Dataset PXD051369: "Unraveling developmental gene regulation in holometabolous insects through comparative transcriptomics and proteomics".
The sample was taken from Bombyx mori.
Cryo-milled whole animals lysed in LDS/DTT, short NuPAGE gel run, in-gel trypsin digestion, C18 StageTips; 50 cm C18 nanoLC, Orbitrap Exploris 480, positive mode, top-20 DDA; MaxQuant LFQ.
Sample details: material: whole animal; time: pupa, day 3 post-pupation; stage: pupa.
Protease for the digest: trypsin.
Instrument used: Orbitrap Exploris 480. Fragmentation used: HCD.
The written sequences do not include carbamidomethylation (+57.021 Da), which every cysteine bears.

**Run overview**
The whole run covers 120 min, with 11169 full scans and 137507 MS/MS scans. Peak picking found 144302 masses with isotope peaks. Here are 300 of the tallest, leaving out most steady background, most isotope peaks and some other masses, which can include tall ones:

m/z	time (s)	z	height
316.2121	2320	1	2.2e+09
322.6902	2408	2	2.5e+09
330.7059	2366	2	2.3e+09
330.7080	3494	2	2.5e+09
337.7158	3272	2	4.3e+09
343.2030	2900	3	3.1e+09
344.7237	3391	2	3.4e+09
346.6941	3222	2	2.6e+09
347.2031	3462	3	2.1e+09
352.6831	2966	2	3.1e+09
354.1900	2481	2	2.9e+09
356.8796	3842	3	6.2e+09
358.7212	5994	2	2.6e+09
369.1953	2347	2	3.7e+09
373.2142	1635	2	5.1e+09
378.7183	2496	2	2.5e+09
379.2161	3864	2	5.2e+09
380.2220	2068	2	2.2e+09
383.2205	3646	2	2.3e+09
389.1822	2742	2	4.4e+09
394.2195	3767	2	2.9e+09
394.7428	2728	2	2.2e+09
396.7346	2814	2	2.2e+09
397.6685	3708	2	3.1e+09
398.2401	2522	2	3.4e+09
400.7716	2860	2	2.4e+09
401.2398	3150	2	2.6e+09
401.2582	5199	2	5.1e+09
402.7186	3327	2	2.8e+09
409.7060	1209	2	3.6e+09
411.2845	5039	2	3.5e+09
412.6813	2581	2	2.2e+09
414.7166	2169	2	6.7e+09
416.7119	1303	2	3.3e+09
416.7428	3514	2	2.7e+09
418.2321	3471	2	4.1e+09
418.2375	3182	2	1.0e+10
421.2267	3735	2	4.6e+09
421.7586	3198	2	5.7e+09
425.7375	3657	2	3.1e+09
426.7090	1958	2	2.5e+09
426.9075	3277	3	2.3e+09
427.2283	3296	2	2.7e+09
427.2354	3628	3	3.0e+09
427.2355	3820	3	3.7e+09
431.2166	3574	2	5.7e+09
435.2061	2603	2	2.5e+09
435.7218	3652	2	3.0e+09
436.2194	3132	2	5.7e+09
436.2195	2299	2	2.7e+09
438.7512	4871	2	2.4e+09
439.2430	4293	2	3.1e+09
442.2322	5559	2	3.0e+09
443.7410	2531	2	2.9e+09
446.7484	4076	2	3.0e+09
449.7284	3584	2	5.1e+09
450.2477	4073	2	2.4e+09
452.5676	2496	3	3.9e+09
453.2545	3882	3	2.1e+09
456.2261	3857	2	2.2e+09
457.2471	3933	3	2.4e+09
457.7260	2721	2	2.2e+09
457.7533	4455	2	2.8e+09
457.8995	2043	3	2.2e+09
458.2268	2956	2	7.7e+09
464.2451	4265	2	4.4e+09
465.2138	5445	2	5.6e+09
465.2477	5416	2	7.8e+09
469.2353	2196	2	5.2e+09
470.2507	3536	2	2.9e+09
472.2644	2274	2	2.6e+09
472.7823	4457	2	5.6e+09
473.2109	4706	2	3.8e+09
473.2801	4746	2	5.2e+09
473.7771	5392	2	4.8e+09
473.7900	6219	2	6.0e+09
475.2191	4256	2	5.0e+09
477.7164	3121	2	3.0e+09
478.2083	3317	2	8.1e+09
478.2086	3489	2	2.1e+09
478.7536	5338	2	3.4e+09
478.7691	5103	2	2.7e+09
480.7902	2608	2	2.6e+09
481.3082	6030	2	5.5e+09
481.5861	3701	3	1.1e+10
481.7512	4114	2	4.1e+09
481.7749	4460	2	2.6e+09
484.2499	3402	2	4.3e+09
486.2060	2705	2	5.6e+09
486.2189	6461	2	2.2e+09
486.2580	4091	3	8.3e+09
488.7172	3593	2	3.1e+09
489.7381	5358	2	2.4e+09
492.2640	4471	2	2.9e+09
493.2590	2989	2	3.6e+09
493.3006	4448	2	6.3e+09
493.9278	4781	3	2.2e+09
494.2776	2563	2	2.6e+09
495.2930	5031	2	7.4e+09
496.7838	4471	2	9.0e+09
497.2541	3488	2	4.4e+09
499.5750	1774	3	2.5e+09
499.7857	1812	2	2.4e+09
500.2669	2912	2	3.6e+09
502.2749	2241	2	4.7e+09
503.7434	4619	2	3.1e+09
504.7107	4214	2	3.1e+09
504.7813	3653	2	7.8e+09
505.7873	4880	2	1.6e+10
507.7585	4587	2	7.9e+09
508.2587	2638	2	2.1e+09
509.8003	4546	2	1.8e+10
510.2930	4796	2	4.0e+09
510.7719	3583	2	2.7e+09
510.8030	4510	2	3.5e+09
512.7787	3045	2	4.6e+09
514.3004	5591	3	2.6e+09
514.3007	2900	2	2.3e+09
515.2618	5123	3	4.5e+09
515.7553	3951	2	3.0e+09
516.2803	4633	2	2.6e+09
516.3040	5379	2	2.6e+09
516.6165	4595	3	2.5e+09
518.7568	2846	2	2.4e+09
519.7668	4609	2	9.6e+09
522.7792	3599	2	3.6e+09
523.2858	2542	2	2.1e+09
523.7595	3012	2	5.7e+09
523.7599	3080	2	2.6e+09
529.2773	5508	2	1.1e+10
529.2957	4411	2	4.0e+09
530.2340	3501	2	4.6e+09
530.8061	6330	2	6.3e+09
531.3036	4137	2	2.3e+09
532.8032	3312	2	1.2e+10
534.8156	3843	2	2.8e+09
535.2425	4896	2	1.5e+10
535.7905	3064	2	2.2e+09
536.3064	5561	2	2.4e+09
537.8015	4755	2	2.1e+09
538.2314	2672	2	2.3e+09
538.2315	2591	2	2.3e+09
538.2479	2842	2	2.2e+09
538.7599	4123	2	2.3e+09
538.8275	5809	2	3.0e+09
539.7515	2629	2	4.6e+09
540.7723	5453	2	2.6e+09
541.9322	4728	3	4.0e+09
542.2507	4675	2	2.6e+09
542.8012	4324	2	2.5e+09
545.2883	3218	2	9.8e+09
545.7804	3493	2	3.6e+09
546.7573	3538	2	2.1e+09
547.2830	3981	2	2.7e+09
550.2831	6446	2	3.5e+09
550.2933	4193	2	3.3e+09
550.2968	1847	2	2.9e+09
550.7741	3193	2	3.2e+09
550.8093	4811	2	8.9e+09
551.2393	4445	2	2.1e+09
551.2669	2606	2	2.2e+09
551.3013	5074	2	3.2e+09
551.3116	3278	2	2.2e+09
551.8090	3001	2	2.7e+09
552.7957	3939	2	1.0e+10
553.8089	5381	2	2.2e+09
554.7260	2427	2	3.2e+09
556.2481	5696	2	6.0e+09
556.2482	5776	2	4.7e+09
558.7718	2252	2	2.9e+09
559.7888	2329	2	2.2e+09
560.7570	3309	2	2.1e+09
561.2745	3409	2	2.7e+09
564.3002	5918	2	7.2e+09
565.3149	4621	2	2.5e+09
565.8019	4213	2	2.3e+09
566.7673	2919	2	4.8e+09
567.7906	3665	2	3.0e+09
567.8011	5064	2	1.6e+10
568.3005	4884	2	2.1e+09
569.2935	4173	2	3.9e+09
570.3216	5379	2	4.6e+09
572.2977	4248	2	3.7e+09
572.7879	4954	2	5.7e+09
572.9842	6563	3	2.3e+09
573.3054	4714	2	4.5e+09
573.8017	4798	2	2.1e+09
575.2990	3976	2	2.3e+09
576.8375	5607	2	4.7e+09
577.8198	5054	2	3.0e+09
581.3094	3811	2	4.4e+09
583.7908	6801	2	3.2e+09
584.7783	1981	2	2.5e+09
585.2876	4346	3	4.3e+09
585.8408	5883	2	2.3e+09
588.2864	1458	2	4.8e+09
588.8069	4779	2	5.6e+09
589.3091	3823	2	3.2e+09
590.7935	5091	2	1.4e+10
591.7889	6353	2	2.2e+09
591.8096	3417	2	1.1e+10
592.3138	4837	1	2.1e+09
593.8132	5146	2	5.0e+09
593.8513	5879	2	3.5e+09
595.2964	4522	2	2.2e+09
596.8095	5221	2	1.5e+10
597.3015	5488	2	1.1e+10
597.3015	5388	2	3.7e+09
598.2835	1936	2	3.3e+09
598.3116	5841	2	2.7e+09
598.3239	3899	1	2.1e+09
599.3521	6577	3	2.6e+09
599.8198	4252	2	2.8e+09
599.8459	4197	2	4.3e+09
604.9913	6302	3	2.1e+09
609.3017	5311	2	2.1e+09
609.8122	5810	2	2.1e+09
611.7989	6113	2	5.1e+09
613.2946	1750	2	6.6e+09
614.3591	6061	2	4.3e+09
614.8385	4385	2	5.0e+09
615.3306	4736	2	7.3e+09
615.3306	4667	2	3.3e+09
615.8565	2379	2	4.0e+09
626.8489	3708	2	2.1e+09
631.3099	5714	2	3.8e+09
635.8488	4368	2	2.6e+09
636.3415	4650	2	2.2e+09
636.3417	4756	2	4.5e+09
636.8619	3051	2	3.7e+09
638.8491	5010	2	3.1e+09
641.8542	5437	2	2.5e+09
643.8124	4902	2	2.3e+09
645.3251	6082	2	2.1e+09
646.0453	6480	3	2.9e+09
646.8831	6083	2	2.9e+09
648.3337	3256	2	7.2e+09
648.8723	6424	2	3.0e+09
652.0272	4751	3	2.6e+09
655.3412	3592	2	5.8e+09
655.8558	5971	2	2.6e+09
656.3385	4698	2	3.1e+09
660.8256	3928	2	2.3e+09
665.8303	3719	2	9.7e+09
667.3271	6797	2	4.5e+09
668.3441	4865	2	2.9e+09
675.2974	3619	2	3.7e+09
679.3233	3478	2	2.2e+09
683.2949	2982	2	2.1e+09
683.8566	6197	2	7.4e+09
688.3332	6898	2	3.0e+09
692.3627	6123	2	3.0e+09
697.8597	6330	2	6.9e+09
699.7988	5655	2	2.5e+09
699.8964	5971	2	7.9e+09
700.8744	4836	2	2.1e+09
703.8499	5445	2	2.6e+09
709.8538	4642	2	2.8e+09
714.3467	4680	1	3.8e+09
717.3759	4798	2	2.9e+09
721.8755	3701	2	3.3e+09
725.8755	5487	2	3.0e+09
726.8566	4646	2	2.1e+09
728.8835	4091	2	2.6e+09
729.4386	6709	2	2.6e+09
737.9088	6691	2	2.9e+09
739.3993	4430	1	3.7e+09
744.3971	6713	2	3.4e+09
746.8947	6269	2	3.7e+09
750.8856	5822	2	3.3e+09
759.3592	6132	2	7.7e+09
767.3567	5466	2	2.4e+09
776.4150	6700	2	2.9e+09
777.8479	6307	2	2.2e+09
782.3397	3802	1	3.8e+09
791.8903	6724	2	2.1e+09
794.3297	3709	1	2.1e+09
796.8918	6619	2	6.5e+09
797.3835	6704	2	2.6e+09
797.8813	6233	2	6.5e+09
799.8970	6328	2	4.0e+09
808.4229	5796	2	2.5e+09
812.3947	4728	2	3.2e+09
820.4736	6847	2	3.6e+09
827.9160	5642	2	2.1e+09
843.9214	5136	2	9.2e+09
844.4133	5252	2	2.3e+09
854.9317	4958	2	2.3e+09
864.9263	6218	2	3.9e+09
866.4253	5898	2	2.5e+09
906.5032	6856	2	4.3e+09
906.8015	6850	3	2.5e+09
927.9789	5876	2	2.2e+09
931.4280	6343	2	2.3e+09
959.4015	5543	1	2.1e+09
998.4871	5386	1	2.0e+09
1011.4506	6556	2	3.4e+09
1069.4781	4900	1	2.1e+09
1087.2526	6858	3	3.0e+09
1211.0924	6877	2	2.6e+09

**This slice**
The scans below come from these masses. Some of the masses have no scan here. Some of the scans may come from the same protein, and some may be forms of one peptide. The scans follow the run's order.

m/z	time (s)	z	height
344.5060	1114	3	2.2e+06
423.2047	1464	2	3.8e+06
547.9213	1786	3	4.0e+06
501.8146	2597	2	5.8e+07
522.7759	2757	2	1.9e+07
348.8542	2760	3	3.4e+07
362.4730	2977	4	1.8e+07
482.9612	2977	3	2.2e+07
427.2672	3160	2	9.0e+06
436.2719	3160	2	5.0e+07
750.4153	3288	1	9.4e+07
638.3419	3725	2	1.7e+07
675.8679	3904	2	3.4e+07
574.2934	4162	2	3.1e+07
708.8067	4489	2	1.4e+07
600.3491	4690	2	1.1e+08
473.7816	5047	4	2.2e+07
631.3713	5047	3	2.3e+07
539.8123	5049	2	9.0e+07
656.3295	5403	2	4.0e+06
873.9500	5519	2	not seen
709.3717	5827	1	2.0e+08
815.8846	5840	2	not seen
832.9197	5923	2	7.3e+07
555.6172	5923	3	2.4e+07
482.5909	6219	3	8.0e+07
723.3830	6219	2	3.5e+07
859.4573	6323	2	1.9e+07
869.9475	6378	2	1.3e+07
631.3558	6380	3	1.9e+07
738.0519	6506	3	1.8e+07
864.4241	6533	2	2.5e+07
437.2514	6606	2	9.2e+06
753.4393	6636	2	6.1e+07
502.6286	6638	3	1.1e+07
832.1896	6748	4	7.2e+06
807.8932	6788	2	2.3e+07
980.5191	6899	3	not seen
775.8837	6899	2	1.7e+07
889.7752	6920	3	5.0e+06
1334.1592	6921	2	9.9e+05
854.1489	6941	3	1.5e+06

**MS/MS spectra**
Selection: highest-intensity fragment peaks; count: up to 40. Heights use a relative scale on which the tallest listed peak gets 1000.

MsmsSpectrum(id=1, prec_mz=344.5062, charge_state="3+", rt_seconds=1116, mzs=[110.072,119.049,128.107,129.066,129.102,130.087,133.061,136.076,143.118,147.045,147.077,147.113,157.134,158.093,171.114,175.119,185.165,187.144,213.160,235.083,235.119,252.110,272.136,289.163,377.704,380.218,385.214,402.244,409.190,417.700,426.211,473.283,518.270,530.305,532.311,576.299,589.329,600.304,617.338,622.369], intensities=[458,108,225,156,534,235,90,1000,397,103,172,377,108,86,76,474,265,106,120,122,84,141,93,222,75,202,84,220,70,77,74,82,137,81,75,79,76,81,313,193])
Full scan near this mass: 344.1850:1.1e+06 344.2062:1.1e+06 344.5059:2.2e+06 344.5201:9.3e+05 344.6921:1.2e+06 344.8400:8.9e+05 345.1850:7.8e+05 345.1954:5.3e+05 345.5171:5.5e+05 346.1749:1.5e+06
Proposed sequence: YNHSQINR
Probability correct: 99%
Annotation:
136.076	imm. Y
175.119	y1
110.072	imm. H
617.338	y5
289.163	y2
402.244	y3
252.110	NH internal
272.136	y2-NH3
158.093	y1-NH3
385.214	y3-NH3
600.304	y5-NH3
530.305	y4
377.704	y6 2+
426.211	y7-NH3 2+

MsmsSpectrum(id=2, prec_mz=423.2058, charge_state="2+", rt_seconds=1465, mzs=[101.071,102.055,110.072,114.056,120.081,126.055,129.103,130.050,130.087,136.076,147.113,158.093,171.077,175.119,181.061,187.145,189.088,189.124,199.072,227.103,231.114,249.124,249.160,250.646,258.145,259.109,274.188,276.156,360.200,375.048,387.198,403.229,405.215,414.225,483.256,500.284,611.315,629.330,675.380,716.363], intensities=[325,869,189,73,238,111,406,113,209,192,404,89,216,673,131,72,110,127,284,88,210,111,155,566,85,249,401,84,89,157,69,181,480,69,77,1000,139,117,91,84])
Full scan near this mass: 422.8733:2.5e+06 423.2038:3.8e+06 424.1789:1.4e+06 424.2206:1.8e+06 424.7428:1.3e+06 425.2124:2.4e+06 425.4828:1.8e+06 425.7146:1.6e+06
Proposed sequence: ESEPEVR
Probability correct: 99%
Annotation:
500.284	y4
102.055	a1
175.119	y1
250.646	y4 2+
274.188	y2
199.072	b2-H2O
403.229	y3
611.315	y5-H2O
629.330	y5
189.088	a2
158.093	y1-NH3
227.103	EP internal
716.363	y6
483.256	y4-NH3

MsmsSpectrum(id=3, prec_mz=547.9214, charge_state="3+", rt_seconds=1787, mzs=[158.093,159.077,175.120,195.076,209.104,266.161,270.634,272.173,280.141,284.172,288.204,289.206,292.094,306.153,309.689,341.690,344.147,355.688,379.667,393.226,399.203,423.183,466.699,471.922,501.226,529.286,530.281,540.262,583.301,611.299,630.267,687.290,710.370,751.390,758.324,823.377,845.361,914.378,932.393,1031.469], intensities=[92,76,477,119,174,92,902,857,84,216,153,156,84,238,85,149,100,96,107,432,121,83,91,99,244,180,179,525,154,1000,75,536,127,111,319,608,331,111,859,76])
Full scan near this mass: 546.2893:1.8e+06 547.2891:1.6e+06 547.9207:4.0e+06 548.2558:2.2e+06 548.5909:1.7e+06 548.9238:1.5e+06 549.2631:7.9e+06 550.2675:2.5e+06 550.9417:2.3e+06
Proposed sequence: HAALM(ox)AVSSAGEGCHK
Probability correct: 99%
Annotation:
611.299	b6
270.634	b5 2+
932.393	y9
687.290	y6
540.262	b5
393.226	b4
845.361	y8
758.324	y7
501.226	y4
306.153	b6 2+
284.172	y2
209.104	b2
583.301	a6
710.370	b7
399.203	b8 2+
914.378	y9-H2O
379.667	y7 2+
344.147	y6 2+
355.688	b7 2+
266.161	y2-H2O
466.699	y9 2+
280.141	b3
423.183	y8 2+
159.077	SA internal
1031.469	y10
630.267	y5

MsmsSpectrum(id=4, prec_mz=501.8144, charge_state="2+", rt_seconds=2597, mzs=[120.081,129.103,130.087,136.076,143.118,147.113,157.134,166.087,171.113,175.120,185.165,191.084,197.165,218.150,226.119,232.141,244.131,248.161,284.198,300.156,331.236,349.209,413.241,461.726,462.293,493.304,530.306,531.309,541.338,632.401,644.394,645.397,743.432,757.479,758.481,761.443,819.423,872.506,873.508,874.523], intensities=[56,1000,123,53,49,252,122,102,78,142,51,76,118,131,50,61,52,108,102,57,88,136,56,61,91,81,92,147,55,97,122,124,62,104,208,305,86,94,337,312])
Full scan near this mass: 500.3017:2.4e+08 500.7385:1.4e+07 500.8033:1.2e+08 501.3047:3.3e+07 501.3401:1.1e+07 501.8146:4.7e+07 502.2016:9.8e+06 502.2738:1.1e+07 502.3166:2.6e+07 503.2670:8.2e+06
Proposed sequence: KLEAVLTTK
Probability correct: 99%
Annotation:
129.103	y1-H2O
874.523	y8
761.443	y7
147.113	y1
349.209	y3
130.087	y1-NH3
248.161	y2
284.198	AVL internal
632.401	y6
462.293	y4
493.304	p-NH3 2+
743.432	y7-H2O
300.156	EAV internal
413.241	LEAV internal
541.338	b5

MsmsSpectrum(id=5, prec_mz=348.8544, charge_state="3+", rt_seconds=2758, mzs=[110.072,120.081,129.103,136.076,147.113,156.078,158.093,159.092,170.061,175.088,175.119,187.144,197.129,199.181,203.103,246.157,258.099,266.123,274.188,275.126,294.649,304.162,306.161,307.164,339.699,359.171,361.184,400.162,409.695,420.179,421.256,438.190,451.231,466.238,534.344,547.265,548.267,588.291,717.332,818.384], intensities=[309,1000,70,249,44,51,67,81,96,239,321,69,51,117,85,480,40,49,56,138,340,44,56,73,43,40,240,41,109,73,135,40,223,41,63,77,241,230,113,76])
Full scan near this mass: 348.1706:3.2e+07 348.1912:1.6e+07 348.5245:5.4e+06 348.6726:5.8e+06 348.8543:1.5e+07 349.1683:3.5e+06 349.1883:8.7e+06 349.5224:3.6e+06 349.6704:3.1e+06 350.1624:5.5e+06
Proposed sequence: LLTEHFER
Probability correct: 99%
Annotation:
120.081	imm. F
294.649	y4 2+
175.119	y1
110.072	imm. H
588.291	y4
451.231	y3
199.181	a2
717.332	y5
409.695	y6 2+
818.384	y6
158.093	y1-NH3
304.162	y2
466.238	y7 2+
359.171	y5 2+

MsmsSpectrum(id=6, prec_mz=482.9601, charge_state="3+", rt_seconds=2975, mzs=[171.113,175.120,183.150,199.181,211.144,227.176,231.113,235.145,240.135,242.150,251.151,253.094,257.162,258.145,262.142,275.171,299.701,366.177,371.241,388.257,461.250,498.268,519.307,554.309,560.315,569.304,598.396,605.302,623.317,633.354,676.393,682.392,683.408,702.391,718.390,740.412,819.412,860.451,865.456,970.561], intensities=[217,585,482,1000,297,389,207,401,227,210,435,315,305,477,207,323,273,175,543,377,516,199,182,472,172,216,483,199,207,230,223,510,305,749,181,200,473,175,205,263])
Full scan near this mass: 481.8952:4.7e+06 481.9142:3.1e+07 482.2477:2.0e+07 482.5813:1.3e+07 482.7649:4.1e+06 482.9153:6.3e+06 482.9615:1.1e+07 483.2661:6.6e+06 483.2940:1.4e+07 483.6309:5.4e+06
Proposed sequence: ILLHDKEPIIQK
Probability correct: 99%
Annotation:
199.181	a2
598.396	y5
258.145	y2-NH3
554.309	y9 2+
227.176	b2
388.257	y3
275.171	y2
257.162	y2-H2O
299.701	y5 2+
970.561	y8
366.177	LHD internal

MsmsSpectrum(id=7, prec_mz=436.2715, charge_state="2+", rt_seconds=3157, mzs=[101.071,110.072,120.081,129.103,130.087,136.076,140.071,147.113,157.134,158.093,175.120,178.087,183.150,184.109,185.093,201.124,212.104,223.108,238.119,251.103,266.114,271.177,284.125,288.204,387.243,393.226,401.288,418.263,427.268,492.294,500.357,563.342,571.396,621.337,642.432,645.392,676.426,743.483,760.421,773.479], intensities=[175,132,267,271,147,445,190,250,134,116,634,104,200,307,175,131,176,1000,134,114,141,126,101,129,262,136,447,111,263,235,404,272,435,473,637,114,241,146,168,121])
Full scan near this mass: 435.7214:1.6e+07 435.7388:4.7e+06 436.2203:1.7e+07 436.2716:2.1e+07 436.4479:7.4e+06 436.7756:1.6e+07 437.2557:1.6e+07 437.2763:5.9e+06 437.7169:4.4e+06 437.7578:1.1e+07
Proposed sequence: QTAAVLLR
Probability correct: 99%
Annotation:
642.432	y6
175.120	y1
401.288	y3
571.396	y5
500.357	y4
427.268	p-H2O 2+
212.104	b2-H2O
101.071	a1
743.483	y7
288.204	y2
271.177	y2-NH3
158.093	y1-NH3
284.125	b3-NH3

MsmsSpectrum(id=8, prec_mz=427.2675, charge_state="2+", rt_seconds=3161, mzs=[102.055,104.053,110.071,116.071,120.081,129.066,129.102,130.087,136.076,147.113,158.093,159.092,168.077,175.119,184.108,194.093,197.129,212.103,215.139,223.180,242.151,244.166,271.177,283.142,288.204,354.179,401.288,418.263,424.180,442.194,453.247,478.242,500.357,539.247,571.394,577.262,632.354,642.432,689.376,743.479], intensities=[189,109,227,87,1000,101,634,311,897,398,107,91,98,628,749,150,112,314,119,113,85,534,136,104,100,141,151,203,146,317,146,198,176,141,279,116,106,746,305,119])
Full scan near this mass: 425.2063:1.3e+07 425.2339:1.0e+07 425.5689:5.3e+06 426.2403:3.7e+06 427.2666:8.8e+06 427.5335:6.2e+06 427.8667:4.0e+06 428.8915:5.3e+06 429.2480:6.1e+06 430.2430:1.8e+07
Compared with scan 7, the neutral mass is about 18.01 Da lighter. Shared peaks include that scan's y1, y2, y3, y4, y5 and y6.
Proposed sequence: QT(-h2o)AAVLLR
Probability correct: 80%
Annotation:
184.108	a2
642.432	y6
175.119	y1
212.103	b2
571.394	y5
418.263	p-H2O 2+
500.357	y4
401.288	y3
194.093	b2-H2O
453.247	b5
354.179	b4
271.177	y2-NH3
158.093	y1-NH3
283.142	b3
288.204	y2
242.151	AAV internal

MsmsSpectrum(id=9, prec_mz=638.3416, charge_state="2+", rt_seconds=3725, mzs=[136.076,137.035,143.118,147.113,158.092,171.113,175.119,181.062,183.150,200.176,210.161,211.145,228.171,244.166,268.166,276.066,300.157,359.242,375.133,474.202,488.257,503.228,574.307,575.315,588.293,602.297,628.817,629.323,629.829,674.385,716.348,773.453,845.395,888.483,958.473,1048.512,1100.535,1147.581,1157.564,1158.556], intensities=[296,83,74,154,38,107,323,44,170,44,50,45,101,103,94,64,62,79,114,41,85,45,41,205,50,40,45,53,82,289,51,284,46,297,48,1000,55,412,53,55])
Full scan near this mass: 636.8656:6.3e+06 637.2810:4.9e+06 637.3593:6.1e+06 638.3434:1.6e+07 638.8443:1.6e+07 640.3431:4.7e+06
Proposed sequence: KVCDVVSELAR
Probability correct: 99%
Annotation:
1048.512	y9
1147.581	y10
175.119	y1
888.483	y8
674.385	y6
773.453	y7
575.315	y5
375.133	VCD internal
228.171	b2
629.829	p-NH3 2+
359.242	y3
276.066	CD internal
210.161	b2-H2O
211.145	b2-NH3
503.228	b4
200.176	a2
574.307	a5
474.202	VCDV internal
602.297	b5
158.092	y1-NH3

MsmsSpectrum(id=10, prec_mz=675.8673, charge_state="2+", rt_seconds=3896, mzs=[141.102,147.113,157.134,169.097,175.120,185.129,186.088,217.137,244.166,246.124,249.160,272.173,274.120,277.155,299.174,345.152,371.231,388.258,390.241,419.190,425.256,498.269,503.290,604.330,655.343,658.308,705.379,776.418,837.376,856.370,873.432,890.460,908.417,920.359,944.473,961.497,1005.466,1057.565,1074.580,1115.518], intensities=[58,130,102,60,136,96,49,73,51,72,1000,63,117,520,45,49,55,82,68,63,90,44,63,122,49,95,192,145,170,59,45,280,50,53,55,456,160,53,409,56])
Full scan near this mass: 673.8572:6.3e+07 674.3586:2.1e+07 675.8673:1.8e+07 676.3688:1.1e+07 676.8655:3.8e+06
Proposed sequence: YIIANATTDQLK
Probability correct: 99%
Annotation:
249.160	a2
277.155	b2
961.497	y9
1074.580	y10
890.460	y8
705.379	y6
776.418	y7
147.113	y1
604.330	y5
157.134	IA-CO internal
185.129	IA internal
388.258	y3
390.241	b3
503.290	y4
371.231	y3-NH3
944.473	y9-NH3
1057.565	y10-NH3
186.088	AN internal
873.432	y8-NH3
299.174	IAN internal

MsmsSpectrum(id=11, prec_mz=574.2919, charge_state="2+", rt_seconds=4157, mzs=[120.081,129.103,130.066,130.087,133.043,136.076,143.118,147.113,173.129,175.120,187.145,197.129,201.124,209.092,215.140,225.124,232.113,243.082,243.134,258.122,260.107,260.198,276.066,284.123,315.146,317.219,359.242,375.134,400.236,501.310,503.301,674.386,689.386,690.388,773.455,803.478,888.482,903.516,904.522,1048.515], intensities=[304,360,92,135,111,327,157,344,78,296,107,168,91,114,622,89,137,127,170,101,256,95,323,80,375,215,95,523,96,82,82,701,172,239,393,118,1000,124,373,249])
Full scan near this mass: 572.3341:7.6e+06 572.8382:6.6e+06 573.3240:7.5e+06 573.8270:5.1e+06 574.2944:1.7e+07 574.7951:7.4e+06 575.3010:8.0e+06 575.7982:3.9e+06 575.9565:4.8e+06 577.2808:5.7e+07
Relative to scan 9, the neutral mass is about 128.10 Da lighter. Shared peaks include that scan's y1, y3, y6, y7, y8 and y9. Shifted by that mass: scan 9's b4 to 375.134 (b3 here).
Proposed sequence: VCDVVSELAR
Probability correct: 99%
Annotation:
888.482	y8
674.386	y6
375.134	b3
773.455	y7
175.120	y1
260.107	b2
1048.515	y9
232.113	a2
133.043	imm. C(cam)
359.242	y3

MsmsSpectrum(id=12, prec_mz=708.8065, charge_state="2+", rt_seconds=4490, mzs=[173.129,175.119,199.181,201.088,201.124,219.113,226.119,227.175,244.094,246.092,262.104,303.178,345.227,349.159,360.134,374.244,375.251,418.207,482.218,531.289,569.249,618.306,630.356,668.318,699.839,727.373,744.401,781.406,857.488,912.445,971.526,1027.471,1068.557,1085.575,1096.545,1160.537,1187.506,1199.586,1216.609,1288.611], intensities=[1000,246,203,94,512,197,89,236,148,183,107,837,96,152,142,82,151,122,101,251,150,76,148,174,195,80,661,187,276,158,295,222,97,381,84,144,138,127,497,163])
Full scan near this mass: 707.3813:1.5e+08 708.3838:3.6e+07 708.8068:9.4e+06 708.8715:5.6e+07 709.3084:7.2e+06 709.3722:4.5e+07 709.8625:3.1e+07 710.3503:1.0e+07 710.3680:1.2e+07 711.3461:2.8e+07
Proposed sequence: ASACDMLVCYAR
Probability correct: 90%
Annotation:
175.119	y1
1027.471	y8
781.406	y6
668.318	y5
912.445	y7
569.249	y4
1187.506	y9
Likely interfering peptide: TVMNNINVLDQR [z=2] - b2 201.124, y2 303.178, y3 418.207, y4 531.289, y5 630.356, y6 744.401, y7 857.488, y8 971.526, y9 1085.575, y10 1216.609

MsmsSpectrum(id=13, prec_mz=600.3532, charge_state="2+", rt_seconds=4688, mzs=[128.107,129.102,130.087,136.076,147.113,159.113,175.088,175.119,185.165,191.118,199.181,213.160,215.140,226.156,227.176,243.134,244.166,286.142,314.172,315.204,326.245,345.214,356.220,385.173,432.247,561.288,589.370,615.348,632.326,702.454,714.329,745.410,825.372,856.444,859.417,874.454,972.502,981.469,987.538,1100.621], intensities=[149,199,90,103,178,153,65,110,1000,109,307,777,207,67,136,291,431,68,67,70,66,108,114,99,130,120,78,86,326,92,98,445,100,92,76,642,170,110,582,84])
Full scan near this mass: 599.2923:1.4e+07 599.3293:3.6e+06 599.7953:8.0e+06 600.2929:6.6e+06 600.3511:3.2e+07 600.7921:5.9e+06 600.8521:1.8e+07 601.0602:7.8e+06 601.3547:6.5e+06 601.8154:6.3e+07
Proposed sequence: VLIELAESTPK
Probability correct: 90%
Annotation:
185.165	a2
213.160	b2
874.454	y8
987.538	y9
745.410	y7
244.166	y2
632.326	y6
199.181	LI-CO internal
243.134	IE internal
215.140	IE-CO internal
129.102	y1-H2O
147.113	y1
227.176	LI internal
432.247	y4
561.288	y5
356.220	LIE internal
345.214	y3
856.444	y8-H2O
130.087	y1-NH3
1100.621	y10
286.142	STP internal
226.156	y2-H2O
314.172	ELA internal
326.245	b3

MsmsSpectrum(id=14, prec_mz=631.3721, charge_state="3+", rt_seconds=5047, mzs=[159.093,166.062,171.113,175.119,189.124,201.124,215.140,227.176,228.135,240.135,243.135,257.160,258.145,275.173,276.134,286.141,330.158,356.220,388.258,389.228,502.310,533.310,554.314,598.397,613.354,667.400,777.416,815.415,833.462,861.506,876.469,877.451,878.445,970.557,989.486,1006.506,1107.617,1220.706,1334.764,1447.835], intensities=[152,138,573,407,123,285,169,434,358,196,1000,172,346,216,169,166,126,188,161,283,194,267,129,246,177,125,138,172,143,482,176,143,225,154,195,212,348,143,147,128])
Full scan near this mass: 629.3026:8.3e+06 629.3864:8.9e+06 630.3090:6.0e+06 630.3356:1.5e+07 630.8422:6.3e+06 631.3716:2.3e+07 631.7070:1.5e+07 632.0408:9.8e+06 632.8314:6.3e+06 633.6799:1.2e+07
Relative to scan 6, this peptide measures about 445.24 Da heavier. The peaks in common include scan 6's y2, y3, y5, y8 and y9 2+.
Proposed sequence: AVGAFILLHDKEPIIQK
Probability correct: 99%
Annotation:
171.113	b2
861.506	y15 2+
228.135	b3
1107.617	y9
258.145	y2-NH3
598.397	y5
275.173	y2
257.160	y2-H2O
276.134	GAF internal
388.258	y3
970.557	y8
1220.706	y10
554.314	y9 2+
667.400	y11 2+

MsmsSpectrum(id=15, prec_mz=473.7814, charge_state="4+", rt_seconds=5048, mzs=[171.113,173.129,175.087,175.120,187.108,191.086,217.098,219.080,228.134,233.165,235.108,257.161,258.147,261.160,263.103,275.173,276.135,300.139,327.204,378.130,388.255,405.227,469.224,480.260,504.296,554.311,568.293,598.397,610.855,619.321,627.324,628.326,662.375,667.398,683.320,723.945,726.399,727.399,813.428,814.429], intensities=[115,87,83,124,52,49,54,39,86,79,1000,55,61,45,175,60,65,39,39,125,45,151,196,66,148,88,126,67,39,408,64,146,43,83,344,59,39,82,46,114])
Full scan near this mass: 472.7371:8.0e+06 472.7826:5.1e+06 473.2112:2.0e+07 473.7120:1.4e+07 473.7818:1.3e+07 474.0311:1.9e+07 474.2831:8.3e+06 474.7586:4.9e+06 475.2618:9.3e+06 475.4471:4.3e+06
The same neutral mass as scan 14, in a different charge state and at about the same time. Shared peaks include scan 14's b2, b3, y2, y3, y5, y9 2+ and y11 2+.
Proposed sequence: AVGAFILLHDKEPIIQK
Probability correct: 90%
Annotation:
171.113	b2
554.311	y9 2+
228.134	b3
667.398	y11 2+
598.397	y5
258.147	y2-NH3
275.173	y2
723.945	y12 2+
257.161	y2-H2O
388.255	y3
610.855	y10 2+
Likely interfering peptide: DFDVFM(ox)R [z=2] - y1 175.120, b2 263.103, b3 378.130, y3 469.224, y4 568.293, y5 683.320

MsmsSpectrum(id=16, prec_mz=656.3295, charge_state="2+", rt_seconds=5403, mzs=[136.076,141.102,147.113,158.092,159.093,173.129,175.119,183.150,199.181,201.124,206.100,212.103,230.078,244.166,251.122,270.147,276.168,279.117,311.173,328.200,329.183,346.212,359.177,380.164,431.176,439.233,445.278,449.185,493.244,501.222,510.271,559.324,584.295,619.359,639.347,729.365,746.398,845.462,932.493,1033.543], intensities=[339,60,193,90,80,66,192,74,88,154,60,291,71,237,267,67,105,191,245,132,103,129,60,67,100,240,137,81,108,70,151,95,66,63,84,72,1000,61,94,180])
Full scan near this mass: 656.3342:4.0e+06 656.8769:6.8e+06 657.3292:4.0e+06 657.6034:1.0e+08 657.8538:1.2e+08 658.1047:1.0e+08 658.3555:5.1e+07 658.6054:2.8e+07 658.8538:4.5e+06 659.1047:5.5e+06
Proposed sequence: MFTSVPGVFGNR
Probability correct: 99%
Annotation:
746.398	y7
251.122	a2
175.119	y1
279.117	b2
1033.543	y10
932.493	y9
158.092	y1-NH3
449.185	b4-H2O
729.365	y7-NH3
380.164	b3
845.462	y8

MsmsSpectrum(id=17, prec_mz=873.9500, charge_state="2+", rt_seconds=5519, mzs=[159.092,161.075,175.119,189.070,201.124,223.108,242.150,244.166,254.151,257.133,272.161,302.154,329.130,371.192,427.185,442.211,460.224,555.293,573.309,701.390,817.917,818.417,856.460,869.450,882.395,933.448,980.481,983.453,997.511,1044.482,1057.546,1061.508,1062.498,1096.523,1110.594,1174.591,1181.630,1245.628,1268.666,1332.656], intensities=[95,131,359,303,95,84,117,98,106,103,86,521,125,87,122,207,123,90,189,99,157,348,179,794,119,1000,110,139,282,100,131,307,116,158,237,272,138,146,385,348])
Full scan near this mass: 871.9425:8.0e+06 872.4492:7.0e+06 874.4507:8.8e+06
Proposed sequence: GMLISALQPNESM(ox)ALR
Probability correct: 99%
Annotation:
933.448	y8
869.450	y8-CH4SO
302.154	b3
1268.666	y12-CH4SO
175.119	y1
1332.656	y12
1061.508	y9
189.070	b2
997.511	y9-CH4SO
1174.591	y10
1110.594	y10-CH4SO
573.309	b6
1245.628	y11
1181.630	y11-CH4SO
161.075	a2
242.150	LQ internal
254.151	ISA-H2O internal
1044.482	y9-NH3
201.124	IS internal
555.293	b6-H2O
272.161	ISA internal

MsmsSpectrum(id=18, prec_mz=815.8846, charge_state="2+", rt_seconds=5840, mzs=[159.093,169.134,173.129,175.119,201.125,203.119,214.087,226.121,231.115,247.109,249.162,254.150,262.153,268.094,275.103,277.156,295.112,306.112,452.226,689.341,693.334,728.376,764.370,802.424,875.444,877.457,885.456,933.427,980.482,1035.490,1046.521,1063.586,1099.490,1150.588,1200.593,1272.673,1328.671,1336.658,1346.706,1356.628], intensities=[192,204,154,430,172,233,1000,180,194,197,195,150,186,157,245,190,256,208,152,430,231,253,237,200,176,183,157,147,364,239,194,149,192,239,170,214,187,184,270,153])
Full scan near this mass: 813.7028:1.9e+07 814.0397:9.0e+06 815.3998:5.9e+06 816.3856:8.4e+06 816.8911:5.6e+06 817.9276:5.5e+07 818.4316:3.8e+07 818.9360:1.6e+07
Proposed sequence: FM(ox)SDASEVM(ox)DLLLK
Probability correct: 60%
Annotation:
295.112	b2
1272.673	y12-CH4SO
1336.658	y12
1063.586	y9

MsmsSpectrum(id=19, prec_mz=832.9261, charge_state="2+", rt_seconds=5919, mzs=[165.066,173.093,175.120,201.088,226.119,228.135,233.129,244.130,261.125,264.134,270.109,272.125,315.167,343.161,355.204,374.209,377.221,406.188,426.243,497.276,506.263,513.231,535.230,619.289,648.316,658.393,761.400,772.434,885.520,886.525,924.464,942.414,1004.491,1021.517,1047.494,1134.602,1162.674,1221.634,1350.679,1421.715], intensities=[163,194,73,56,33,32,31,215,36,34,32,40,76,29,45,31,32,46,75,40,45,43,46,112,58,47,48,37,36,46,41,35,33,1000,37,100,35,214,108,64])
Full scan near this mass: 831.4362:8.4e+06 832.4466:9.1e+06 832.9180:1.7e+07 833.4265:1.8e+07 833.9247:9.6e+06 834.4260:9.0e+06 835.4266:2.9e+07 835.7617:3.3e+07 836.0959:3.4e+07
Proposed sequence: TAAAESLPYLLECAR
Probability correct: 90%
Annotation:
1021.517	y8
244.130	b3
1221.634	y10
173.093	b2
1350.679	y11
1134.602	y9
315.167	b4
175.120	y1
1421.715	y12
648.316	y5
201.088	AE internal
761.400	y6
535.230	y4
406.188	y3
513.231	b6-H2O
924.464	y7
272.125	AAE internal
261.125	PY internal
1004.491	y8-NH3
226.119	b3-H2O
233.129	PY-CO internal
374.209	LPY internal
343.161	AAAE internal

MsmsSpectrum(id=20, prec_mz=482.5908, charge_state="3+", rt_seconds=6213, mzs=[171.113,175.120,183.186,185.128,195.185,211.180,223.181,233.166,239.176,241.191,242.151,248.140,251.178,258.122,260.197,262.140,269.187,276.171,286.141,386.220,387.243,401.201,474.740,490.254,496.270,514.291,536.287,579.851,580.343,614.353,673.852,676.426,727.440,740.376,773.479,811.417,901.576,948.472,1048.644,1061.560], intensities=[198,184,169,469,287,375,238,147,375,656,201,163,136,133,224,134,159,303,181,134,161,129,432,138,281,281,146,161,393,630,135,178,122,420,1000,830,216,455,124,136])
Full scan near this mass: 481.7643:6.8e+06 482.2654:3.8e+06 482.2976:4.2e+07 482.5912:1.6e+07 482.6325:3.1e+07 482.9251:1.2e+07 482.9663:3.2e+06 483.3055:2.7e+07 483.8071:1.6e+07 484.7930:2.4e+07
Proposed sequence: VADVLHALMSAYR
Probability correct: 99%
Annotation:
811.417	y7
948.472	y8
474.740	y8 2+
740.376	y6
171.113	b2
175.120	y1
286.141	b3
1061.560	y9
673.852	y12 2+

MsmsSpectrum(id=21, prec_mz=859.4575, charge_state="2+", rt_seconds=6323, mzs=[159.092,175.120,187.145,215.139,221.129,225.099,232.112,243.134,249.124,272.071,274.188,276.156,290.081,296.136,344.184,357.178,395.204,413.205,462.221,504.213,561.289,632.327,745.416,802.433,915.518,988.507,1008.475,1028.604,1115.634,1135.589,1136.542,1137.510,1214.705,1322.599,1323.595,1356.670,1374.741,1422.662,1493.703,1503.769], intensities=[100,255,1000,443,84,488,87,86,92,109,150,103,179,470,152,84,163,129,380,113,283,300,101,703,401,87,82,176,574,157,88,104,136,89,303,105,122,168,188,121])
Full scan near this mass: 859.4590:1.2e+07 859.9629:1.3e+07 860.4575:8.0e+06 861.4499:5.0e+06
Proposed sequence: TIECVSLIGLAVGEEK
Probability correct: 99%
Annotation:
187.145	a2
802.433	y8
1115.634	y11
215.139	b2
915.518	y9
462.221	y4
632.327	y6
561.289	y5
290.081	EC internal
1028.604	y10
344.184	b3
1214.705	y12
1374.741	y13
1503.769	y14
504.213	b4
272.071	EC-H2O internal
276.156	y2
745.416	y7
243.134	IE internal
357.178	AVGE internal

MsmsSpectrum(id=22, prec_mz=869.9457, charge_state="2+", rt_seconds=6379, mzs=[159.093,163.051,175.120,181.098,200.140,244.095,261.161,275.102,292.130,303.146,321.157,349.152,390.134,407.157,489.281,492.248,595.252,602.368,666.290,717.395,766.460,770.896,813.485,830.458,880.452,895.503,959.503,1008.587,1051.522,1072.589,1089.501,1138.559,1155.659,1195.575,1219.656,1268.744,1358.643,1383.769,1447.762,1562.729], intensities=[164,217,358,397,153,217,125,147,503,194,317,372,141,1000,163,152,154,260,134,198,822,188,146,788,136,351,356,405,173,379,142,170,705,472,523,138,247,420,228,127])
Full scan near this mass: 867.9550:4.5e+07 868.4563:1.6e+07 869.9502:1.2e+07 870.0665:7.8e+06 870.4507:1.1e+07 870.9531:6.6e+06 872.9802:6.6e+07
Proposed sequence: YQDIFLEPM(ox)LNALR
Probability correct: 99%
Annotation:
407.157	b3
766.460	y7-CH4SO
830.458	y7
1155.659	y10-CH4SO
1219.656	y10
292.130	b2
1383.769	y12-CH4SO
1008.587	y9-CH4SO
1072.589	y9
175.120	y1
959.503	y8
895.503	y8-CH4SO
1447.762	y12
275.102	b2-NH3
390.134	b3-NH3
1268.744	y11-CH4SO

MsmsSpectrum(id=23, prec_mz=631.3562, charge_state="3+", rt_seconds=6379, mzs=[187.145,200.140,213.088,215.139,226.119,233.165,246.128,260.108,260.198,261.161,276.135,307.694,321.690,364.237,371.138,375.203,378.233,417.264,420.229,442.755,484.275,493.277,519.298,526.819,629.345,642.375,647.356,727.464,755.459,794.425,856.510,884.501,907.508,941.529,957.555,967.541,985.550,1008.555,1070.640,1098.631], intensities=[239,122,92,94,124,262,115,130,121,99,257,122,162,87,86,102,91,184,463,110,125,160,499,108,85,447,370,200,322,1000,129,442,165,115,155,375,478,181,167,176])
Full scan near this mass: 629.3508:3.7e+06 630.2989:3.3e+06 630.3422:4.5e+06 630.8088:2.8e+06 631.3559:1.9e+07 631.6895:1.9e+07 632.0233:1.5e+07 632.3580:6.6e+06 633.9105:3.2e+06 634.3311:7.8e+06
Proposed sequence: FLRPQLETIFQVCIK
Probability correct: 99%
Annotation:
794.425	y6
519.298	y4
985.550	b8
420.229	y3
642.375	b5
884.501	b7
967.541	b8-H2O
647.356	y5
755.459	b6
233.165	a2
276.135	FQ internal
187.145	TI-CO internal
727.464	a6
417.264	b3
1008.555	y8
1098.631	b9
1070.640	a9
907.508	y7
321.690	b5 2+
493.277	b8 2+
957.555	a8
260.108	VC internal
856.510	a7
484.275	b8-H2O 2+
226.119	PQ internal
260.198	y2
442.755	b7 2+
375.203	FQV internal
261.161	b2
215.139	TI internal
378.233	b6 2+

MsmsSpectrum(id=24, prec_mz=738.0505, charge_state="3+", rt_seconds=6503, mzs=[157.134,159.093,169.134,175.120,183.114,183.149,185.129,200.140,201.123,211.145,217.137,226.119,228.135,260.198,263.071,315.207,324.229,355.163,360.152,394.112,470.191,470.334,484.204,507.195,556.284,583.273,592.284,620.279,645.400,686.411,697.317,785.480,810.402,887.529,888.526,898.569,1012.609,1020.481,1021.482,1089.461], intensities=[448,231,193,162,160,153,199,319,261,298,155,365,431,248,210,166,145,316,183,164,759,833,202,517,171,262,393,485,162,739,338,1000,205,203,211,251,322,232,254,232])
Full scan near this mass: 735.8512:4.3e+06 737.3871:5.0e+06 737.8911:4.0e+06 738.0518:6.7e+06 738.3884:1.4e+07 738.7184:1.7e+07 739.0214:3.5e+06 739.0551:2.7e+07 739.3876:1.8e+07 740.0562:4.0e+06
Proposed sequence: AIDSEPEQEVQVELLNSLAK
Probability correct: 60%
Annotation:
157.134	a2
200.140	y2-H2O
201.123	y2-NH3
888.526	y8 isotope
887.529	y8
185.129	b2
645.400	y6

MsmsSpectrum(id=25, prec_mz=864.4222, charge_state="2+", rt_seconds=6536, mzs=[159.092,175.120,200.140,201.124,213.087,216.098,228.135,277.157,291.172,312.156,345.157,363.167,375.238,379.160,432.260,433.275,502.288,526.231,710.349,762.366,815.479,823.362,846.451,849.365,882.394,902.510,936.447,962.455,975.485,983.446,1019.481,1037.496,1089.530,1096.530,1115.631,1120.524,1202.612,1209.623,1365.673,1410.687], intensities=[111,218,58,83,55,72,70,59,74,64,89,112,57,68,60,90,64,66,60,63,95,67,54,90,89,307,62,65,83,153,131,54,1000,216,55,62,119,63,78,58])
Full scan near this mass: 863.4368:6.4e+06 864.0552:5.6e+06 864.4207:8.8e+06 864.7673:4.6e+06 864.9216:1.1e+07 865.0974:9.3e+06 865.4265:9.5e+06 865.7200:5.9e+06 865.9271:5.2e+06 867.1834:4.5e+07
Proposed sequence: FSQYLPMVMEPVMR
Probability correct: 90%
Annotation:
1089.530	y9
175.120	y1
1202.612	y10
363.167	b3
345.157	b3-H2O
1365.673	y11
216.098	SQ internal
379.160	SQY internal
526.231	b4
762.366	y6
277.157	YL internal

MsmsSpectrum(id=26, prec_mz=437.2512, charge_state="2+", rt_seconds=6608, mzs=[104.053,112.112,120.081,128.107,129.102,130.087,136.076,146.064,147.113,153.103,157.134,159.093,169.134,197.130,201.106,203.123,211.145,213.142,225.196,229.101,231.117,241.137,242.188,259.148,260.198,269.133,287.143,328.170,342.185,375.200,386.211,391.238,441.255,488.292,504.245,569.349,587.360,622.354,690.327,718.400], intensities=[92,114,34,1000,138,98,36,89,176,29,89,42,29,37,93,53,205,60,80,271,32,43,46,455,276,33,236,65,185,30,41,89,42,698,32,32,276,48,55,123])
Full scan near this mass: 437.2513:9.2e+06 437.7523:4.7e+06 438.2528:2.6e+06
Proposed sequence: (ac)-LMVPMLK
Probability correct: 85%
Annotation:
128.107	a1
488.292	y4
259.148	a2
260.198	y2
587.360	y5
229.101	PM internal
287.143	b2
342.185	PML internal
147.113	y1
129.102	y1-H2O
718.400	y6
130.087	y1-NH3
201.106	PM-CO internal
104.053	imm. M
391.238	y3
328.170	MVP internal
203.123	MV-CO internal
242.188	y2-H2O
441.255	VPML internal
386.211	b3
197.130	VP internal
269.133	b2-H2O
231.117	MV internal
169.134	VP-CO internal

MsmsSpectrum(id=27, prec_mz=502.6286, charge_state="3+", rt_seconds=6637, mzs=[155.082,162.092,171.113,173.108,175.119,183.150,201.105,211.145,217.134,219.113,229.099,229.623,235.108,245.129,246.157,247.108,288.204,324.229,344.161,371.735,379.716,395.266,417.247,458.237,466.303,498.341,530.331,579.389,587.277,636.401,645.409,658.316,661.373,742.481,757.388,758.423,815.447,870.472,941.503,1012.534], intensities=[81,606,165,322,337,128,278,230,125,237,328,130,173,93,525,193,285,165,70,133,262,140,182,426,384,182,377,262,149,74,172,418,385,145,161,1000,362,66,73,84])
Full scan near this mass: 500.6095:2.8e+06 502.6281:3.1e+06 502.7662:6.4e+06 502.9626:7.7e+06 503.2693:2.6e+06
Proposed sequence: AVPLLAAIVAEPDAR
Probability correct: 99%
Annotation:
246.157	y2
458.237	y4
658.316	y6
466.303	PLLAA internal
175.119	y1
579.389	PLLAAI internal
324.229	PLL internal
171.113	b2
757.388	y7
587.277	y5
395.266	PLLA internal
229.623	y4 2+
1012.534	y10
636.401	b7
941.503	y9
344.161	y3-NH3
870.472	y8

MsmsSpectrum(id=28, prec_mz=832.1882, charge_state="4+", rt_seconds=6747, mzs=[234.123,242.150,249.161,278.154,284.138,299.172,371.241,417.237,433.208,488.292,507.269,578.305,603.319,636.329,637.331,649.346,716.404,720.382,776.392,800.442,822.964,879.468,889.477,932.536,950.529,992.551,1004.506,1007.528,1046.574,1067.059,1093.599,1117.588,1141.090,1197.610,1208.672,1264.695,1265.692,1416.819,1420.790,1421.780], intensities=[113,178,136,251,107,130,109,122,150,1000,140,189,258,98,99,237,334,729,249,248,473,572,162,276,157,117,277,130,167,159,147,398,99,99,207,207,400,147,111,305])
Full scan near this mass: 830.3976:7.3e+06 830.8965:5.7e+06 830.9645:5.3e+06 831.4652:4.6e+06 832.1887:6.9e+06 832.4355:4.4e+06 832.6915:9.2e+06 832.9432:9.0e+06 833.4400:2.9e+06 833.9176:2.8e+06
Proposed sequence: VQAHAAAALVNFSEDCPKPILTLYLDPLMK
Probability correct: 99%
Annotation:
488.292	y4
720.382	b8
879.468	y7
716.404	y6
932.536	b10
603.319	y5
278.154	y2
649.346	b7
578.305	b6
1046.574	b11
1067.059	y18 2+
1093.599	y9
1416.819	y12
507.269	b5
299.172	b3
417.237	b9 2+
992.551	y8
1197.610	y20 2+

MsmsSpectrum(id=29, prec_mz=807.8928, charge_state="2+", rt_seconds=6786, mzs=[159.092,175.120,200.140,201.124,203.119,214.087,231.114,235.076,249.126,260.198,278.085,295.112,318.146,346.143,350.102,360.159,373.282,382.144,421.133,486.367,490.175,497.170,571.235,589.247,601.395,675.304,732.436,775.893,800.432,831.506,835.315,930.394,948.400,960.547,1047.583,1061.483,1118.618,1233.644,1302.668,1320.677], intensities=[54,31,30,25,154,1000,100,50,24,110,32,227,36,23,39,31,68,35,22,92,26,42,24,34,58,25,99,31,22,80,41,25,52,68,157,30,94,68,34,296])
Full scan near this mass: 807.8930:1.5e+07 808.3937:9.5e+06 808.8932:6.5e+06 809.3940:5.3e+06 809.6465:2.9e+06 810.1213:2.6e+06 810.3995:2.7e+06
Proposed sequence: FM(ox)SDASEVMDLLLK
Probability correct: 99%
Annotation:
1320.677	y12
295.112	b2
1047.583	y9
260.198	y2
231.114	b2-CH4SO
732.436	y6
1118.618	y10
486.367	y4
831.506	y7
373.282	y3
960.547	y8
1233.644	y11
601.395	y5
235.076	M(ox)S internal
497.170	b4
350.102	M(ox)SD internal
318.146	b3-CH4SO
382.144	b3
1302.668	y12-H2O
775.893	p-CH4SO 2+
360.159	EVM internal
346.143	VMD internal

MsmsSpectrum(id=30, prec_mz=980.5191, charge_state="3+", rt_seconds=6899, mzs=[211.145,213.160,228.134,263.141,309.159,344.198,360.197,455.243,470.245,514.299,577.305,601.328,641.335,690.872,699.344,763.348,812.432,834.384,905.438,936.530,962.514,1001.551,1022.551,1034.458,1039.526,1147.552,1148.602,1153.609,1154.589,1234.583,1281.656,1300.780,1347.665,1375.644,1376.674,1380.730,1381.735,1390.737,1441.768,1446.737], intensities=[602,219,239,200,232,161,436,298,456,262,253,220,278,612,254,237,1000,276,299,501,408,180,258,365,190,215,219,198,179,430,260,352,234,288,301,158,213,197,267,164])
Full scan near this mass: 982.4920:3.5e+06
Proposed sequence: HFSDVLLPLMQVIVLSIEAADDDSALK
Probability correct: 99%
Annotation:
812.432	b7
690.872	b12 2+
211.145	LP internal
470.245	PLMQ internal
1234.583	y12
1034.458	y10
905.438	y9
455.243	b8 2+
641.335	b11 2+
834.384	y8
1281.656	b11
1022.551	b9
699.344	b6
577.305	b10 2+
228.134	QV internal
763.348	y7
1347.665	y13
213.160	VL internal
1147.552	y11
1381.735	b12 isotope
1153.609	b10
1446.737	y14
1380.730	b12

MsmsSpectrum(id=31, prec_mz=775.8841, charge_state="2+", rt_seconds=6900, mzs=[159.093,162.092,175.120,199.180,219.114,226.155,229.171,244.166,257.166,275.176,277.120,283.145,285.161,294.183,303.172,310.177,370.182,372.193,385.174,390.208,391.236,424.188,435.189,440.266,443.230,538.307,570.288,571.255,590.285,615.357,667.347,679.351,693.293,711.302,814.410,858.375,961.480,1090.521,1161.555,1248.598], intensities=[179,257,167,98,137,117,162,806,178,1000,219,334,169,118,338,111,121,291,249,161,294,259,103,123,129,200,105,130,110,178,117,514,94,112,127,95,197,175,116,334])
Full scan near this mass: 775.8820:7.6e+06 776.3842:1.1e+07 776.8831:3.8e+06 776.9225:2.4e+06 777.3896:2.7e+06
Proposed sequence: (ac)-LFSAEFFEFFPK
Probability correct: 85%
Annotation:
275.176	a2
244.166	y2
303.172	b2
1248.598	y10
391.236	y3
372.193	b3-H2O
424.188	EFF internal
277.120	EF internal
538.307	y4
961.480	y7
1090.521	y8
285.161	b2-H2O
390.208	b3
571.255	FFEF internal
443.230	b4-H2O
814.410	y6
226.155	y2-H2O
667.347	y5
1161.555	y9
590.285	b5
435.189	FSAE internal

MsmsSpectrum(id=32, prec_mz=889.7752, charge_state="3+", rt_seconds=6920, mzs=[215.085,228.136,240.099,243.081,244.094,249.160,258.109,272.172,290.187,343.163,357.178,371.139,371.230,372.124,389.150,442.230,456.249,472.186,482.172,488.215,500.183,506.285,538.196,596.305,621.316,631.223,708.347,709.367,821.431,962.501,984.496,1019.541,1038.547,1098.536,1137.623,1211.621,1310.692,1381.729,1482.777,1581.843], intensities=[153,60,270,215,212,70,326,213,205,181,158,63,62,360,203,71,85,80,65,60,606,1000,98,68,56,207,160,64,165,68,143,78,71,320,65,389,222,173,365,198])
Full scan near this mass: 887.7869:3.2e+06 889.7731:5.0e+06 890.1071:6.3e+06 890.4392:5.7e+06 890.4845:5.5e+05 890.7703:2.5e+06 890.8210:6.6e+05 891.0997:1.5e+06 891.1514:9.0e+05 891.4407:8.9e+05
Proposed sequence: (pyro)-QMEQMLDQVVTAVLNYLSDPHPR
Probability correct: 90%
Annotation:
506.285	y4
500.183	b4
1211.621	y10
1482.777	y13
372.124	b3
258.109	EQ internal
1098.536	y9
240.099	EQ-H2O internal
1310.692	y11
243.081	b2
272.172	y2
244.094	DQ internal
631.223	b5
389.150	MEQ internal
1581.843	y14
343.163	DQV internal
1381.729	y12
821.431	y7
708.347	y6
357.178	LDQ internal
215.085	a2
984.496	y8
456.249	LDQV internal
472.186	a4
442.230	DQVV internal
962.501	y17 2+
482.172	b4-H2O
371.139	MEQ-H2O internal
371.230	VVTA internal
488.215	QMLD internal
228.136	QV internal
621.316	y5

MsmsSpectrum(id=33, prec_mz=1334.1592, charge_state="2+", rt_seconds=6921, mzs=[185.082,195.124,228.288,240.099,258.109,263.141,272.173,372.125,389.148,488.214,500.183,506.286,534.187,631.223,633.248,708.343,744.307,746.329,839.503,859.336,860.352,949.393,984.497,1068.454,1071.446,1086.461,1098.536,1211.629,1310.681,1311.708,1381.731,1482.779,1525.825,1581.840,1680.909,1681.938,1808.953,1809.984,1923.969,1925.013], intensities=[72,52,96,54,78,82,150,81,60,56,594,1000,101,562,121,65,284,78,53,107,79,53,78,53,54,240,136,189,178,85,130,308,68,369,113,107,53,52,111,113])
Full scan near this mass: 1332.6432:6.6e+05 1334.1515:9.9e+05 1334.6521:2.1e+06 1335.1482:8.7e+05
Same neutral mass as scan 32, at another charge and at about the same time. Recurring here: scan 32's y6, y8, y9, y10, y11, y12, y13 and y14.
Proposed sequence: (pyro)-QMEQMLDQVVTAVLNYLSDPHPR
Probability correct: 90%
Annotation:
506.286	y4
500.183	b4
631.223	b5
1581.840	y14
1482.779	y13
744.307	b6
1086.461	b9
1211.629	y10
1310.681	y11
272.173	y2
1098.536	y9
1381.731	y12
1680.909	y15
859.336	b7
372.125	b3
258.109	EQ internal
984.497	y8
708.343	y6
389.148	MEQ internal
240.099	EQ-H2O internal
1068.454	b9-H2O
1808.953	y16

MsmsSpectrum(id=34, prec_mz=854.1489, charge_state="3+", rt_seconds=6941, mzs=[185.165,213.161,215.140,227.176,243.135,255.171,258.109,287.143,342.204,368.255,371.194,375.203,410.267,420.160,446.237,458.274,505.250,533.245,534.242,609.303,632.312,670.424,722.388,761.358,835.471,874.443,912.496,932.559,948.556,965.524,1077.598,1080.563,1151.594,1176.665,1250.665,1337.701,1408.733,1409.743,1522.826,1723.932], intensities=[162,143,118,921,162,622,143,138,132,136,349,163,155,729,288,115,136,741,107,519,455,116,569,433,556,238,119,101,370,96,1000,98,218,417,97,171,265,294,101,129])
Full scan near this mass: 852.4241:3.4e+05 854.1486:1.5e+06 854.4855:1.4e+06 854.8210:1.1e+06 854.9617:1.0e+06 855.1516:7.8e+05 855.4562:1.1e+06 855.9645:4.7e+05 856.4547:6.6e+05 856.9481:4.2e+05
Proposed sequence: (ac)-LVLEQIVTTIASVADTVEKDFVK
Probability correct: 30%
Annotation:
227.176	a2
255.171	b2
371.194	LEQ internal
1409.743	y13 isotope
1408.733	y13
1151.594	y10
1337.701	y12
368.255	b3
342.204	VLE internal
1723.932	y16
1080.563	y9
1250.665	y11
965.524	y8

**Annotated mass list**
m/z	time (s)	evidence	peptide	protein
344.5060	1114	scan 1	YNHSQINR	TOG domain-containing protein (A0A8R2M1S6)
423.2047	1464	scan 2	ESEPEVR	TOG domain-containing protein (A0A8R2M1S6)
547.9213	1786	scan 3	HAALM(ox)AVSSAGEGCHK	TOG domain-containing protein (A0A8R2M1S6)
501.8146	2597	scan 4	KLEAVLTTK	TOG domain-containing protein (A0A8R2M1S6)
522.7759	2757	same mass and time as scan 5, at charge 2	LLTEHFER	TOG domain-containing protein (A0A8R2M1S6)
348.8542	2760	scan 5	LLTEHFER	TOG domain-containing protein (A0A8R2M1S6)
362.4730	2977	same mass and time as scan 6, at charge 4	ILLHDKEPIIQK	TOG domain-containing protein (A0A8R2M1S6)
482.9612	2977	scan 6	ILLHDKEPIIQK	TOG domain-containing protein (A0A8R2M1S6)
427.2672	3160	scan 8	QT(-h2o)AAVLLR (uncertain)	TOG domain-containing protein (A0A8R2M1S6), if the peptide is right
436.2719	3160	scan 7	QTAAVLLR	TOG domain-containing protein (A0A8R2M1S6)
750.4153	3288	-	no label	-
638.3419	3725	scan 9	KVCDVVSELAR	TOG domain-containing protein (A0A8R2M1S6)
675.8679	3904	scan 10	YIIANATTDQLK	TOG domain-containing protein (A0A8R2M1S6)
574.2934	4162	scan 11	VCDVVSELAR	TOG domain-containing protein (A0A8R2M1S6)
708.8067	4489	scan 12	ASACDMLVCYAR	TOG domain-containing protein (A0A8R2M1S6)
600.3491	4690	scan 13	VLIELAESTPK	TOG domain-containing protein (A0A8R2M1S6)
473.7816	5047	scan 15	AVGAFILLHDKEPIIQK	TOG domain-containing protein (A0A8R2M1S6)
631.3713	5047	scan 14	AVGAFILLHDKEPIIQK	TOG domain-containing protein (A0A8R2M1S6)
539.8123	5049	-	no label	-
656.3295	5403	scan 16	MFTSVPGVFGNR	TOG domain-containing protein (A0A8R2M1S6)
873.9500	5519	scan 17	GMLISALQPNESM(ox)ALR	TOG domain-containing protein (A0A8R2M1S6)
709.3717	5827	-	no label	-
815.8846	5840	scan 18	FM(ox)SDASEVM(ox)DLLLK (uncertain)	TOG domain-containing protein (A0A8R2M1S6), if the peptide is right
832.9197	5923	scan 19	TAAAESLPYLLECAR	TOG domain-containing protein (A0A8R2M1S6)
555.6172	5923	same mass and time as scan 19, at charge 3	TAAAESLPYLLECAR	TOG domain-containing protein (A0A8R2M1S6)
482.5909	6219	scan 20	VADVLHALMSAYR	TOG domain-containing protein (A0A8R2M1S6)
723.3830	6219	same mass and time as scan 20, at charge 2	VADVLHALMSAYR	TOG domain-containing protein (A0A8R2M1S6)
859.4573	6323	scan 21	TIECVSLIGLAVGEEK	TOG domain-containing protein (A0A8R2M1S6)
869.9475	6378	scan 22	YQDIFLEPM(ox)LNALR	TOG domain-containing protein (A0A8R2M1S6)
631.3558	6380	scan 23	FLRPQLETIFQVCIK	TOG domain-containing protein (A0A8R2M1S6)
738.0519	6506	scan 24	AIDSEPEQEVQVELLNSLAK (uncertain)	TOG domain-containing protein (A0A8R2M1S6), if the peptide is right
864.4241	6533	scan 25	FSQYLPMVMEPVMR	TOG domain-containing protein (A0A8R2M1S6)
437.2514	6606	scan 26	(ac)-LMVPMLK	TOG domain-containing protein (A0A8R2M1S6)
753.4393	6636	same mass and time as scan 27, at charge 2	AVPLLAAIVAEPDAR	TOG domain-containing protein (A0A8R2M1S6)
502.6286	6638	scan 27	AVPLLAAIVAEPDAR	TOG domain-containing protein (A0A8R2M1S6)
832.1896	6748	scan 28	VQAHAAAALVNFSEDCPKPILTLYLDPLMK	TOG domain-containing protein (A0A8R2M1S6)
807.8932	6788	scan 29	FM(ox)SDASEVMDLLLK	TOG domain-containing protein (A0A8R2M1S6)
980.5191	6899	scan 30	HFSDVLLPLMQVIVLSIEAADDDSALK	TOG domain-containing protein (A0A8R2M1S6)
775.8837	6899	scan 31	(ac)-LFSAEFFEFFPK	TOG domain-containing protein (A0A8R2M1S6)
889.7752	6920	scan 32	(pyro)-QMEQMLDQVVTAVLNYLSDPHPR	TOG domain-containing protein (A0A8R2M1S6)
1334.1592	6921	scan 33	(pyro)-QMEQMLDQVVTAVLNYLSDPHPR	TOG domain-containing protein (A0A8R2M1S6)
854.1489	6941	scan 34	(ac)-LVLEQIVTTIASVADTVEKDFVK (only a guess)	TOG domain-containing protein (A0A8R2M1S6), if the peptide is right

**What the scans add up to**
- Scans 1, 2, 3, 4, 5, 6, 7, 9, 10, 11, 12, 13, 14, 15, 16, 17, 19, 20, 21, 22, 23, 25, 26, 27, 28, 29, 30, 31, 32 and 33: 28 peptides of TOG domain-containing protein (A0A8R2M1S6). These scans cover residues 57-64, 66-77, 105-115, 151-162, 172-187, 193-262, 375-413, 457-495, 539-550, 556-585, 618-631, 678-689, 705-711, 720-734, 800-807, 842-854, 902-922, 947-961 and 982-989 of its 1094 residues. Scans 8, 18, 24 and 34 may belong here too.